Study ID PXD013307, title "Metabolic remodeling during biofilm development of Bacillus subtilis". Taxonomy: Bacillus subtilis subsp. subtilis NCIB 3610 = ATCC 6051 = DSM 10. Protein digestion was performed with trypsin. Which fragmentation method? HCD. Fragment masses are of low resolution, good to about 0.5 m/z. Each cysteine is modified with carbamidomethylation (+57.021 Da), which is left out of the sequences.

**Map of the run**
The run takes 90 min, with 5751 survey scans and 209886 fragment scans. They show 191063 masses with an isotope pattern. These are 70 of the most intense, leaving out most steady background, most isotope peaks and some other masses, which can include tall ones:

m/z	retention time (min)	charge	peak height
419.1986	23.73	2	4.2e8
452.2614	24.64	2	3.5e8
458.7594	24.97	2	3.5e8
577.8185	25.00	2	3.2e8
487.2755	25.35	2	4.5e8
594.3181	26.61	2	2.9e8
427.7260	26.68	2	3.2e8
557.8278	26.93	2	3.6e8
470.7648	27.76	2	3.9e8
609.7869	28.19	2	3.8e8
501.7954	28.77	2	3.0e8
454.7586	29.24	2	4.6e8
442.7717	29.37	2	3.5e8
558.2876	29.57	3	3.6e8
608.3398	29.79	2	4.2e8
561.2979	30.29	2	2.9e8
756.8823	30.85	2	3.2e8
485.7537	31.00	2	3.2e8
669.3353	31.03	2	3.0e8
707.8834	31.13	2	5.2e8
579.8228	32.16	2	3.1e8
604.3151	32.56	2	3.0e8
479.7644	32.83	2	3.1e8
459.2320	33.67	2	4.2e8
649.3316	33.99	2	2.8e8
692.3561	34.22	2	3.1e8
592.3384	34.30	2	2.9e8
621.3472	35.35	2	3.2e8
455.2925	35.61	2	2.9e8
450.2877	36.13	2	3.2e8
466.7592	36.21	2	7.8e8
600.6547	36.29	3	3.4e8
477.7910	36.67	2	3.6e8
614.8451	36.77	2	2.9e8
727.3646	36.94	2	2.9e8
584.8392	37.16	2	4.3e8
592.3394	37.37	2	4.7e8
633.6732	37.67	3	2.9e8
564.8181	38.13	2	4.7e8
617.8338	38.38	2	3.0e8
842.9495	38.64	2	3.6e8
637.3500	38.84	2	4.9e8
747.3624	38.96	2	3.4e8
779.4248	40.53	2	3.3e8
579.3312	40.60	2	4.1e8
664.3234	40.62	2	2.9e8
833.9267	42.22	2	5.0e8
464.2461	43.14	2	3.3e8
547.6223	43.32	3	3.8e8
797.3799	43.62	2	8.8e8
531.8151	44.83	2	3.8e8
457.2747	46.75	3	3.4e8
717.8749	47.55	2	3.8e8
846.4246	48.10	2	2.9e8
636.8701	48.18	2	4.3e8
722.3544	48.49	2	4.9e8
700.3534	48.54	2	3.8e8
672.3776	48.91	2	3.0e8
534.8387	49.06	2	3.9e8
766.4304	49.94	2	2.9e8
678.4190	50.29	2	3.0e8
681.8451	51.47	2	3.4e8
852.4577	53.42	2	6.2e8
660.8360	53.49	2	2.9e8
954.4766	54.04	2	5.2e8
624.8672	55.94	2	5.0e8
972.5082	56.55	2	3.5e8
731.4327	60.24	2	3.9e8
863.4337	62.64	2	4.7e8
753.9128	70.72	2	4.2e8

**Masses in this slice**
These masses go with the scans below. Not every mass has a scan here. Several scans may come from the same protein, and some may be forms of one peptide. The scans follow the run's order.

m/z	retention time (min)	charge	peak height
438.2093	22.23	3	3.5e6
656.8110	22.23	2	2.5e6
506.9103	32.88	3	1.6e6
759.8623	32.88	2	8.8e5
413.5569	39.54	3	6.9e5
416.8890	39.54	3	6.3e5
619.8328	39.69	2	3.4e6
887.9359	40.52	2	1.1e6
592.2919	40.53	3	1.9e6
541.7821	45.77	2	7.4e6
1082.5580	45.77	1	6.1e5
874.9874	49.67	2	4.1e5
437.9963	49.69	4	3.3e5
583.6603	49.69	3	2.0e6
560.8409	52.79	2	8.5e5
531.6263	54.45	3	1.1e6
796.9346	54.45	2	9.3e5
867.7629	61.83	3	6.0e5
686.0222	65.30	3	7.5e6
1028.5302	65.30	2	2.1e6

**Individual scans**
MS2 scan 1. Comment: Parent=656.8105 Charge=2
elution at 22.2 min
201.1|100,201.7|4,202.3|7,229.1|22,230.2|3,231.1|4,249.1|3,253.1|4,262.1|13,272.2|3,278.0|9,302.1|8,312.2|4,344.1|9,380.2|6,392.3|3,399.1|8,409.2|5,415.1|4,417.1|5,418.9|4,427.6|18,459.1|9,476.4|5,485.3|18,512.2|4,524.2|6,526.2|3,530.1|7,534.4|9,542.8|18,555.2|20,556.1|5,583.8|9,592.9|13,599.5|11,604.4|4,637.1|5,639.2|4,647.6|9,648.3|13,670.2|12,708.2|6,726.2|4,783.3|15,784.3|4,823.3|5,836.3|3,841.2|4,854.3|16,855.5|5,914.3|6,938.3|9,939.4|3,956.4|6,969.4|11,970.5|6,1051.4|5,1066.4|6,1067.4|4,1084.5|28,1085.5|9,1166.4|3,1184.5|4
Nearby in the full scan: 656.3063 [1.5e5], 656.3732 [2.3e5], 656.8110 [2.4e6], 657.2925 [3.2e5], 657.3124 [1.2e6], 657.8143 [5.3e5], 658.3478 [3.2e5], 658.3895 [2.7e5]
Putative peptide: DIDDALDRHDK (high)
Source protein: UPF0302 protein YpiB (ypiB, P54390)
Matched peaks: 262.1 = y2 +DK, 399.1 = y3 +H, 555.2 = y4 +R, 670.2 = y5 +D, 783.3 = y6 +L, 392.3 = y6++, 854.3 = y7 +A, 427.6 = y7++, 969.4 = y8 +D, 485.3 = y8++, 1084.5 = y9 +D, 542.8 = y9++, 599.5 = y10++ +I, 229.1 = b2 +DI, 344.1 = b3 +D, 459.1 = b4 +D, 530.1 = b5 +A, 914.3 = b8 +LDR, 1051.4 = b9 +H, 1166.4 = b10 +D, 583.8 = b10++, 836.3 = y7-H2O, 1066.4 = y9-H2O, 512.2 = b5-H2O, 201.1 = a2, 647.6 = precursor-H2O++, 556.1 = y4 iso1, 784.3 = y6 iso1, 855.5 = y7 iso1, 970.5 = y8 iso1, 1085.5 = y9 iso1

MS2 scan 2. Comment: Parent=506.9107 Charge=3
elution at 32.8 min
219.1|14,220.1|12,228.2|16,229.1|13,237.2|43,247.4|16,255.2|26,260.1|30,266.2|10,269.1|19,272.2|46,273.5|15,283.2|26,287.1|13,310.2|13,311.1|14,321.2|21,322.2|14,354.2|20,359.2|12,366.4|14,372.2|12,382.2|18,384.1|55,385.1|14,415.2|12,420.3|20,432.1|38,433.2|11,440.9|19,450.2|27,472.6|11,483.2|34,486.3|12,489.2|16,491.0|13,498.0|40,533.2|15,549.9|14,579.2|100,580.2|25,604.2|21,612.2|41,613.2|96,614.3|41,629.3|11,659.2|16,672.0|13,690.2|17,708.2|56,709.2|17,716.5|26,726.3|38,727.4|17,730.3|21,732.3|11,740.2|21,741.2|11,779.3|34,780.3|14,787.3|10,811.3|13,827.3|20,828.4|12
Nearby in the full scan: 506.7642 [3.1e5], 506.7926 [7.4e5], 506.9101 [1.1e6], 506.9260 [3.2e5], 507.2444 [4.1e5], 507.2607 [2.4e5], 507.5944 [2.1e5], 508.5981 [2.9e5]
Putative peptide: VHFVEQAEFCPR (high)
Source protein: UPF0302 protein YpiB (ypiB, P54390)
Matched peaks: 272.2 = y2 +PR, 432.1 = y3 +C, 579.2 = y4 +F, 708.2 = y5 +E, 779.3 = y6 +A, 237.2 = b2 +VH, 384.1 = b3 +F, 483.2 = b4 +V, 612.2 = b5 +E, 811.3 = b7 +QA, 690.2 = y5-H2O, 385.1 = b3 iso1, 433.2 = y3 iso1, 580.2 = y4 iso1, 709.2 = y5 iso1, 780.3 = y6 iso1

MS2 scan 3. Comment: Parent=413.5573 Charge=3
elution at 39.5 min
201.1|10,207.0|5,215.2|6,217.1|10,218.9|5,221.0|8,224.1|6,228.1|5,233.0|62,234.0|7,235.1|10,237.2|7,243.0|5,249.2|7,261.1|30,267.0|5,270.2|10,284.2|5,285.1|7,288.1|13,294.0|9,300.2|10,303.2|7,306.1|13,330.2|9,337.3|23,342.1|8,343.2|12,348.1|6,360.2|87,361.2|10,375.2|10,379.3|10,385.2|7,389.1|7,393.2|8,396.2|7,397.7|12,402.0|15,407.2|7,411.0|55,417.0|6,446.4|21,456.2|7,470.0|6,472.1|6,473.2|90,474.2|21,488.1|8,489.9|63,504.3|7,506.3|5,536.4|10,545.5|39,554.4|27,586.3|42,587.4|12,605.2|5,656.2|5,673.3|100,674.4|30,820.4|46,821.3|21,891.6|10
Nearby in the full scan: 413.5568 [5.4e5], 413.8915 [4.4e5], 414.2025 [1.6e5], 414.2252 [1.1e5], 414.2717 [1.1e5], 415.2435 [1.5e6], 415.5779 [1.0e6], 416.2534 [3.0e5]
Putative peptide: MESAFSLLGKR (high)
Source protein: HTH-type transcriptional regulator YodB (yodB, O34844)
Matched peaks: 303.2 = y2 +KR, 360.2 = y3 +G, 473.2 = y4 +L, 237.2 = y4++, 586.3 = y5 +L, 294.0 = y5++, 673.3 = y6 +S, 337.3 = y6++, 820.4 = y7 +F, 411.0 = y7++, 891.6 = y8 +A, 446.4 = y8++, 489.9 = y9++ +S, 554.4 = y10++ +E, 261.1 = b2 +ME, 348.1 = b3 +S, 342.1 = y3-H2O, 343.2 = y3-NH3, 456.2 = y4-NH3, 243.0 = b2-H2O, 233.0 = a2, 361.2 = y3 iso1, 474.2 = y4 iso1, 587.4 = y5 iso1, 674.4 = y6 iso1, 821.3 = y7 iso1

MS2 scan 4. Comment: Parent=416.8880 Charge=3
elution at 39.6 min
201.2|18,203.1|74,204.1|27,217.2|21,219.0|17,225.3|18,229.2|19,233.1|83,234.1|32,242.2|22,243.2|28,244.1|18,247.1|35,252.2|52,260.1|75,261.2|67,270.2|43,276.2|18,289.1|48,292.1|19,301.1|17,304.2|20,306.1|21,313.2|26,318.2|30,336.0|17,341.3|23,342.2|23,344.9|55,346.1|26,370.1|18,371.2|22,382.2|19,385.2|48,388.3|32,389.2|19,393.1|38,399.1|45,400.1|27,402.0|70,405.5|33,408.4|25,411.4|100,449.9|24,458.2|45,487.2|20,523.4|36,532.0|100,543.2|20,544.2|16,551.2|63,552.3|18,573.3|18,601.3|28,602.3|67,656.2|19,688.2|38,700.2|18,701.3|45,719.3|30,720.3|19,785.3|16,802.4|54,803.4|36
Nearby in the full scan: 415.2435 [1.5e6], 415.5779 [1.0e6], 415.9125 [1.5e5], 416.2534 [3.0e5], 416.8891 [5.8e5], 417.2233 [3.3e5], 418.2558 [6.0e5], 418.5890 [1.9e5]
Putative peptide: WFLNHYQLK (high)
Source protein: UPF0302 protein YpiB (ypiB, P54390)
Matched peaks: 260.1 = y2 +LK, 388.3 = y3 +Q, 551.2 = y4 +Y, 276.2 = y4++, 688.2 = y5 +H, 344.9 = y5++, 802.4 = y6 +N, 402.0 = y6++, 458.2 = y7++ +L, 532.0 = y8++ +F, 242.2 = y2-H2O, 370.1 = y3-H2O, 306.1 = a2 or y7+++, 552.3 = y4 iso1, 803.4 = y6 iso1

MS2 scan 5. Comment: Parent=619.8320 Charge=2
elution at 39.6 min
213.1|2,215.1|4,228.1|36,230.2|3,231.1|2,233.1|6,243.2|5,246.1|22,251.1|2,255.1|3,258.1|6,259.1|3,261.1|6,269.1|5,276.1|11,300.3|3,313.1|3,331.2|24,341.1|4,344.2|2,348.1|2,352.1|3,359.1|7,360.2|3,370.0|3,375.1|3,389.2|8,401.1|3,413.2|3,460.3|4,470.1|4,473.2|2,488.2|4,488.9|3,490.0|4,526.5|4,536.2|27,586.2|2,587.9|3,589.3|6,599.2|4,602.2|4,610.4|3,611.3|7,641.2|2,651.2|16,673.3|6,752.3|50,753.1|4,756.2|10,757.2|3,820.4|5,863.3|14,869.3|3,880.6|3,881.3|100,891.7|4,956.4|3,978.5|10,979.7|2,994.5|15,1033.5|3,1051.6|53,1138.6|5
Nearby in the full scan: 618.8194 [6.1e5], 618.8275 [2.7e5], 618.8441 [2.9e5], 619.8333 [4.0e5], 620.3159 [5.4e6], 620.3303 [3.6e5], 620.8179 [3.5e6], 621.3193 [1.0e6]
The same neutral mass as scan 3, in a different charge state and at about the same time. Recurring here: that scan's b2, b3, y4, y6 and y7.
Putative peptide: MESAFSLLGKR (fairly high)
Source protein: HTH-type transcriptional regulator YodB (yodB, O34844)
Matched peaks: 473.2 = y4, 673.3 = y6 +SL, 820.4 = y7 +F, 978.5 = y9 +SA, 261.1 = b2 +ME, 348.1 = b3 +S, 401.1 = b4-H2O, 233.1 = a2, 979.7 = y9 iso1

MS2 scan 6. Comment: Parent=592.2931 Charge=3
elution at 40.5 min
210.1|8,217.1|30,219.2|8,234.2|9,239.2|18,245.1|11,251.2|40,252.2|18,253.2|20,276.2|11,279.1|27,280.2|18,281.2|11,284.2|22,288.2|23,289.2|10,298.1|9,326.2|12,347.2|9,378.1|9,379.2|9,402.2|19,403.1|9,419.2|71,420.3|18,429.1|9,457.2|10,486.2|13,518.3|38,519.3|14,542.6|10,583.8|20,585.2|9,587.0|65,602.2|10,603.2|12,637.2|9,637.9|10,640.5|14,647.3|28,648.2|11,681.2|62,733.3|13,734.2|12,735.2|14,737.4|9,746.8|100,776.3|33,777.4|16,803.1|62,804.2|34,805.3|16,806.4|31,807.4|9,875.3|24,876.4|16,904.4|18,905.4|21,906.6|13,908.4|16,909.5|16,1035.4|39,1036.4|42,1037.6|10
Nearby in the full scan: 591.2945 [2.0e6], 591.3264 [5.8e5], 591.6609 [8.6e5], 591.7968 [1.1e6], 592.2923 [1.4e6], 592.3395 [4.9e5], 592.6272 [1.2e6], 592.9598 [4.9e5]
Putative peptide: GIIMSTHCVEEVPFR (high)
Source protein: UPF0302 protein YpiB (ypiB, P54390)
Matched peaks: 419.2 = y3 +PFR, 210.1 = y3++, 518.3 = y4 +V, 647.3 = y5 +E, 776.3 = y6 +E, 875.3 = y7 +V, 1035.4 = y8 +C, 587.0 = y9++ +H, 637.2 = y10++ +T, 681.2 = y11++ +S, 746.8 = y12++ +M, 803.1 = y13++ +I, 284.2 = b3 +GII, 603.2 = b6 +MST, 402.2 = y3-NH3, 585.2 = b6-H2O, 420.3 = y3 iso1, 519.3 = y4 iso1, 648.2 = y5 iso1, 777.4 = y6 iso1, 876.4 = y7 iso1

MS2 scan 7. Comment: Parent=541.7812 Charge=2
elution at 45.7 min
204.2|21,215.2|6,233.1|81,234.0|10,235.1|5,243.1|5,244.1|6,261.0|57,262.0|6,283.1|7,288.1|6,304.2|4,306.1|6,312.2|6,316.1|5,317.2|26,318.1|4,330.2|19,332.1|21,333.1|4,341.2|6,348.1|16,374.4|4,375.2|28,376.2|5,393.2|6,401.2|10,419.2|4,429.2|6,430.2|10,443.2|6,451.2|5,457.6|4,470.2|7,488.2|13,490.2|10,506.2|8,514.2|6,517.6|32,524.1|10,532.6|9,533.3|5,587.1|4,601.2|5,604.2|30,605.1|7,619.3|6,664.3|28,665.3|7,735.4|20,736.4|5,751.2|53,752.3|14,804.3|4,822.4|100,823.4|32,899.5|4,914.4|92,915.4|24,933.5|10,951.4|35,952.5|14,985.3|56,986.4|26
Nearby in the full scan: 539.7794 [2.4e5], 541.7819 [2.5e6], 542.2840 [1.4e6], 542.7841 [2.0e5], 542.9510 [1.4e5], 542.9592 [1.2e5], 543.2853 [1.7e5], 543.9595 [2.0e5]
Relative to scan 5, this peptide measures about 156.10 Da lighter. Recurring here: scan 5's b2 and b3. Moved by the same mass: scan 5's y4 to 317.2 (y3 here), y7 to 664.3 (y6 here), y9 to 822.4 (y8 here).
Putative peptide: MESAFSLLGK (high)
Source protein: HTH-type transcriptional regulator YodB (yodB, O34844)
Matched peaks: 204.2 = y2 +GK, 317.2 = y3 +L, 430.2 = y4 +L, 664.3 = y6 +FS, 735.4 = y7 +A, 822.4 = y8 +S, 951.4 = y9 +E, 261.0 = b2 +ME, 348.1 = b3 +S, 419.2 = b4 +A, 933.5 = y9-H2O, 243.1 = b2-H2O, 330.2 = b3-H2O, 401.2 = b4-H2O, 233.1 = a2, 532.6 = precursor-H2O++, 665.3 = y6 iso1, 736.4 = y7 iso1, 823.4 = y8 iso1, 952.5 = y9 iso1

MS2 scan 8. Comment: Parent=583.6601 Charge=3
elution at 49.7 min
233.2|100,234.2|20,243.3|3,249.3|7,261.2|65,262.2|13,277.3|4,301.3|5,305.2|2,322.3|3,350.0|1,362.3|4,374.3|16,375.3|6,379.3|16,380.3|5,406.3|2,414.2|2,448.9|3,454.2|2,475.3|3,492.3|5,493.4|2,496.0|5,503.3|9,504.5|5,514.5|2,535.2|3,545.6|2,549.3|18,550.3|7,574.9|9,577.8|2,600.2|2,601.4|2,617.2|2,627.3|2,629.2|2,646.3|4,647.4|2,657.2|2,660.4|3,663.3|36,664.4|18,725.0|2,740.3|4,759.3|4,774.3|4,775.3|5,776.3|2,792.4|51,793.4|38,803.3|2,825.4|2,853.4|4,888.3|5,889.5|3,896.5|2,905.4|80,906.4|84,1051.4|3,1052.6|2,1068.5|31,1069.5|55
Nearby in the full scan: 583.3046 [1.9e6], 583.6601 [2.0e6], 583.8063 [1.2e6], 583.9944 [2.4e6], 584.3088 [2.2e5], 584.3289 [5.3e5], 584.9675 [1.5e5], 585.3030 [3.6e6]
Putative peptide: RWNGLIIHVLMDGPK (fairly high)
Source protein: HTH-type transcriptional regulator YodB (yodB, O34844)
Matched peaks: 301.3 = y3 +GPK, 660.4 = y6 +LMD, 759.3 = y7 +V, 896.5 = y8 +H, 448.9 = y8++, 627.3 = b5, 740.3 = b6 +I, 853.4 = b7 +I, 545.6 = b9++ +HV, 725.0 = b12++ +LMD

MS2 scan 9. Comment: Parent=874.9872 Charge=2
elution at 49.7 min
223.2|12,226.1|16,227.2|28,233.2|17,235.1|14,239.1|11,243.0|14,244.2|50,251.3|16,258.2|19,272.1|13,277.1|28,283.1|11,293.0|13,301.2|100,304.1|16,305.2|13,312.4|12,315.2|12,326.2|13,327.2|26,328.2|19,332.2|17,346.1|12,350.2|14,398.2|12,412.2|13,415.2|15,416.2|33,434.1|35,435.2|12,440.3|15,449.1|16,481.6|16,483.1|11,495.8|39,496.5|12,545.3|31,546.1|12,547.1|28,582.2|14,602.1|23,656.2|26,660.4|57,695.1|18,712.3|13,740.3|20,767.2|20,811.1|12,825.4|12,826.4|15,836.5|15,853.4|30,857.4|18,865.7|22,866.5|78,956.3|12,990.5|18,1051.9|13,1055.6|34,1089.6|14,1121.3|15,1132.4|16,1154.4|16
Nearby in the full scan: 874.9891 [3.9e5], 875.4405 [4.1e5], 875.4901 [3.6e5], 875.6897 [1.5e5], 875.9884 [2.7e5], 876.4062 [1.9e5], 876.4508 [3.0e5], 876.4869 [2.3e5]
Same neutral mass as scan 8, at another charge and at about the same time. The peaks in common include that scan's b6, b7, b9++, y3 and y6.
Putative peptide: RWNGLIIHVLMDGPK (high)
Source protein: HTH-type transcriptional regulator YodB (yodB, O34844)
Matched peaks: 244.2 = y2 +PK, 301.2 = y3 +G, 416.2 = y4 +D, 547.1 = y5 +M, 660.4 = y6 +L, 740.3 = b6, 853.4 = b7 +I, 990.5 = b8 +H, 495.8 = b8++, 1089.6 = b9 +V, 545.3 = b9++, 226.1 = y2-H2O, 283.1 = y3-H2O, 398.2 = y4-H2O, 326.2 = b2-NH3, 836.5 = b7-NH3, 315.2 = a2, 712.3 = a6

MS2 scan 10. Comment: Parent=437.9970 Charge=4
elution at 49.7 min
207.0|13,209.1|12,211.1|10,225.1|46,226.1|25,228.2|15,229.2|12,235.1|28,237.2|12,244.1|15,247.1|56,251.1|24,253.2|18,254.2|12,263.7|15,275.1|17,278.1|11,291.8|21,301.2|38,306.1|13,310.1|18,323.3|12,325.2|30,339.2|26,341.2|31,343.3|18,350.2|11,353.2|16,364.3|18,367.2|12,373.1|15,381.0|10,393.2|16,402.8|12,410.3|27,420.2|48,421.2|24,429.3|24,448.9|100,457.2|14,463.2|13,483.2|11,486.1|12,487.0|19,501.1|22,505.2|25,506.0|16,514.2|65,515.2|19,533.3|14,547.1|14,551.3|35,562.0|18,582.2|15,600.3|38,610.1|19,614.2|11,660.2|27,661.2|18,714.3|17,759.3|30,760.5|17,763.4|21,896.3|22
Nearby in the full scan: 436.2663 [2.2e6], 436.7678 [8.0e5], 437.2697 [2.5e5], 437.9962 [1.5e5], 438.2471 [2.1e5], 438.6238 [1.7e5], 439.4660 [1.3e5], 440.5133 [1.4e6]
Same neutral mass as scan 8, in a different charge state and at about the same time. Shared peaks include scan 8's y3, y6, y7, y8 and y8++.
Putative peptide: RWNGLIIHVLMDGPK (high)
Source protein: HTH-type transcriptional regulator YodB (yodB, O34844)
Matched peaks: 244.1 = y2 +PK, 301.2 = y3 +G, 547.1 = y5 +MD, 660.2 = y6 +L, 759.3 = y7 +V, 896.3 = y8 +H, 448.9 = y8++, 505.2 = y9++ +I, 562.0 = y10++ +I, 457.2 = b3 +RWN, 514.2 = b4 +G, 515.2 = b4 iso1, 760.5 = y7 iso1

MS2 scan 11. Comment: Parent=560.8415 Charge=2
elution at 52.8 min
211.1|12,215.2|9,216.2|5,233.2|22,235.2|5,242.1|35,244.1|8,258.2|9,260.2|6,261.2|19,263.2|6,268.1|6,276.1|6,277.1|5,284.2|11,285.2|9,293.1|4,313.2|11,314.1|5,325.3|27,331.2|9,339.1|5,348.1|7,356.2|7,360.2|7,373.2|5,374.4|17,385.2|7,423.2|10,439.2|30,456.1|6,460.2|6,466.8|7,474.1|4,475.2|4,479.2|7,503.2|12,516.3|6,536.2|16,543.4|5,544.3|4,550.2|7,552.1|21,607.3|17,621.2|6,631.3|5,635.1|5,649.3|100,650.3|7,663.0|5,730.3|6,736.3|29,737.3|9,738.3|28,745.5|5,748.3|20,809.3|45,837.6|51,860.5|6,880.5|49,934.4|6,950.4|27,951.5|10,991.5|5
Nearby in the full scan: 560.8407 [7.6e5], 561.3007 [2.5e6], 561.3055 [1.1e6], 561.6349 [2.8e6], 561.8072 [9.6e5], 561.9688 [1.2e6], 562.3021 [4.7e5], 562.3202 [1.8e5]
Putative peptide: AVLTSLITFR (high)
Source protein: Uroporphyrinogen-III synthase (hemD, P21248)
Matched peaks: 423.2 = y3 +TFR, 536.2 = y4 +I, 649.3 = y5 +L, 325.3 = y5++, 736.3 = y6 +S, 837.6 = y7 +T, 950.4 = y8 +L, 284.2 = b3 +AVL, 385.2 = b4 +T, 631.3 = y5-H2O, 650.3 = y5 iso1, 737.3 = y6 iso1, 951.5 = y8 iso1

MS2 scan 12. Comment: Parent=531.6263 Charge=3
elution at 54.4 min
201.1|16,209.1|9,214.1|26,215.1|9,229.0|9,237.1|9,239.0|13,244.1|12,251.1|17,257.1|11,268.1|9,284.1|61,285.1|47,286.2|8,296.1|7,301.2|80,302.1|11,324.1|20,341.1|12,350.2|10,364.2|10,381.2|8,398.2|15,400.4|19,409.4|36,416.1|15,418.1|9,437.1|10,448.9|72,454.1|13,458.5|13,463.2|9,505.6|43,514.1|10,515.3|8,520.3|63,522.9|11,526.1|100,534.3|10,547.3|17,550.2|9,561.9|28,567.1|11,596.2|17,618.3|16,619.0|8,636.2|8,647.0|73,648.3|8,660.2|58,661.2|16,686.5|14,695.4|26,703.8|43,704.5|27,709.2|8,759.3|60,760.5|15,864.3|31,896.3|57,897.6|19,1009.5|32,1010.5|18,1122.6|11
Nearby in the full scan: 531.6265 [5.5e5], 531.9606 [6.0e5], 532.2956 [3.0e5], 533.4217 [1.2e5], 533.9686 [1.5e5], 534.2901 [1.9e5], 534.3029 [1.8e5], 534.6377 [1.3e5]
Compared with scan 8, the neutral mass is about 156.10 Da lighter. The peaks in common include that scan's y3, y6, y7, y8 and y8++.
Putative peptide: WNGLIIHVLMDGPK (high)
Source protein: HTH-type transcriptional regulator YodB (yodB, O34844)
Matched peaks: 244.1 = y2 +PK, 301.2 = y3 +G, 416.1 = y4 +D, 547.3 = y5 +M, 660.2 = y6 +L, 759.3 = y7 +V, 896.3 = y8 +H, 448.9 = y8++, 1009.5 = y9 +I, 505.6 = y9++, 1122.6 = y10 +I, 561.9 = y10++, 618.3 = y11++ +L, 703.8 = y13++ +NG, 418.1 = b7++, 398.2 = y4-H2O, 341.1 = b3-NH3, 454.1 = b4-NH3, 284.1 = b2-NH3 or y3-NH3, 647.0 = y12++ or b11++, 661.2 = y6 iso1, 760.5 = y7 iso1, 1010.5 = y9 iso1

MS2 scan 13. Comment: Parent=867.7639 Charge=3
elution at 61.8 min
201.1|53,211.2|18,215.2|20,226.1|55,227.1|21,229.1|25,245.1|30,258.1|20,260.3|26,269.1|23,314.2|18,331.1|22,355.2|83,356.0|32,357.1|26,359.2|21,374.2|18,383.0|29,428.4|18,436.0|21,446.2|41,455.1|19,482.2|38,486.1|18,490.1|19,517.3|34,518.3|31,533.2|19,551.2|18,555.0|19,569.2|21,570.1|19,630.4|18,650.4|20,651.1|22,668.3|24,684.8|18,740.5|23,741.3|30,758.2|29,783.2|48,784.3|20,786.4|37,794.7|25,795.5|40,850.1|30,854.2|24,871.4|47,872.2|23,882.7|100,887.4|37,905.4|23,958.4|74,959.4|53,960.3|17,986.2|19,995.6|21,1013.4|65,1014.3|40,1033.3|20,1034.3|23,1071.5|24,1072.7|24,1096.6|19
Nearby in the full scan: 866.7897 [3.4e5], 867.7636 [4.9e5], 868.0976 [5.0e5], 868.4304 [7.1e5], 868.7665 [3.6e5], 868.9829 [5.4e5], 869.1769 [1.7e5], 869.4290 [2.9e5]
Putative peptide: MHNVSVDVMPQEYIAEQLADALK (high)
Source protein: Uroporphyrinogen-III synthase (hemD, P21248)
Matched peaks: 260.3 = y2 +LK, 331.1 = y3 +A, 446.2 = y4 +D, 517.3 = y5 +A, 630.4 = y6 +L, 758.2 = y7 +Q, 887.4 = y8 +E, 958.4 = y9 +A, 1071.5 = y10 +I, 794.7 = y14++, 269.1 = b2 +MH, 383.0 = b3 +N, 482.2 = b4 +V, 569.2 = b5 +S, 668.3 = b6 +V, 783.2 = b7 +D, 1013.4 = b9 +VM, 314.2 = y3-NH3, 741.3 = y7-NH3, 551.2 = b5-H2O, 355.2 = a3, 784.3 = b7 iso1, 959.4 = y9 iso1, 1014.3 = b9 iso1

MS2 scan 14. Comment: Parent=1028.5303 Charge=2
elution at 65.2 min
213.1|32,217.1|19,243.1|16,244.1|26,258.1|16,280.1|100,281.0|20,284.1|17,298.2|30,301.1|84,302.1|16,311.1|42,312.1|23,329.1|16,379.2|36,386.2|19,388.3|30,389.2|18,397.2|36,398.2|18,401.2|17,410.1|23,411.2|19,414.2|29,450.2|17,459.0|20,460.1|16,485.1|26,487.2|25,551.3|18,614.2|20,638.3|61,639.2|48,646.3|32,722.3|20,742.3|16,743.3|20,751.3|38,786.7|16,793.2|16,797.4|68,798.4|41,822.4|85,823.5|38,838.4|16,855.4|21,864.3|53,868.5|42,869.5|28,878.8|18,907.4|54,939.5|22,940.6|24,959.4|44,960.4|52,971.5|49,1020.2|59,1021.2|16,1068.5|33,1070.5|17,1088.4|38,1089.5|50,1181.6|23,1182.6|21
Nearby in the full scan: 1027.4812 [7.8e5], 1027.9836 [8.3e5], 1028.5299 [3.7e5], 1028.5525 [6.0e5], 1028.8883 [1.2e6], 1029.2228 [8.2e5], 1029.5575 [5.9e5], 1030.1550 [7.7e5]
Putative peptide: DQGLAEQILEHAISTFQR (high)
Source protein: UPF0302 protein YpiB (ypiB, P54390)
Matched peaks: 450.2 = y3 +FQR, 551.3 = y4 +T, 638.3 = y5 +S, 751.3 = y6 +I, 822.4 = y7 +A, 959.4 = y8 +H, 1088.4 = y9 +E, 907.4 = y16++, 971.5 = y17++ +Q, 244.1 = b2 +DQ, 301.1 = b3 +G, 414.2 = b4 +L, 485.1 = b5 +A, 614.2 = b6 +E, 742.3 = b7 +Q, 855.4 = b8 +I, 1070.5 = y9-H2O, 284.1 = b3-NH3, 397.2 = b4-NH3, 838.4 = b8-NH3, 386.2 = a4, 823.5 = y7 iso1

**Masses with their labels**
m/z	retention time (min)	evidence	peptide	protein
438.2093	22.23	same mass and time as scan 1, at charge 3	DIDDALDRHDK	ypiB
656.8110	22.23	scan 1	DIDDALDRHDK	ypiB
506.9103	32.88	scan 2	VHFVEQAEFCPR	ypiB
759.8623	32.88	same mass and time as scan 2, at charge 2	VHFVEQAEFCPR	ypiB
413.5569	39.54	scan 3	MESAFSLLGKR	yodB
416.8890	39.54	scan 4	WFLNHYQLK	ypiB
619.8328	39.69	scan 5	MESAFSLLGKR	yodB
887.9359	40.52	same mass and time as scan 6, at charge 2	GIIMSTHCVEEVPFR	ypiB
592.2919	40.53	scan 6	GIIMSTHCVEEVPFR	ypiB
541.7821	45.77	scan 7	MESAFSLLGK	yodB
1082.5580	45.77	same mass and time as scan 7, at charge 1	MESAFSLLGK	yodB
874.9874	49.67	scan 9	RWNGLIIHVLMDGPK	yodB
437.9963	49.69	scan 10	RWNGLIIHVLMDGPK	yodB
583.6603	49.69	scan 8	RWNGLIIHVLMDGPK	yodB
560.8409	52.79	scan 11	AVLTSLITFR	hemD
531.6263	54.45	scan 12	WNGLIIHVLMDGPK	yodB
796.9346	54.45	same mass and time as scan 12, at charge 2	WNGLIIHVLMDGPK	yodB
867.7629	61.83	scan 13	MHNVSVDVMPQEYIAEQLADALK	hemD
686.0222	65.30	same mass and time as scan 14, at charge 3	DQGLAEQILEHAISTFQR	ypiB
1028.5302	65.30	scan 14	DQGLAEQILEHAISTFQR	ypiB

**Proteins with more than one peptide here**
- Scans 1, 2, 4, 6 and 14: 5 peptides of UPF0302 protein YpiB (ypiB, P54390). These scans cover residues 16-24, 45-71, 132-149 and 155-165 of its 179 residues.
- Scans 3, 5, 7, 8, 9, 10 and 12: 4 peptides of HTH-type transcriptional regulator YodB (yodB, O34844). These scans cover residues 9-33 of its 112 residues.
- Scans 11 and 13: 2 peptides of Uroporphyrinogen-III synthase (hemD, P21248). These scans cover residues 35-44 and 106-128 of its 262 residues.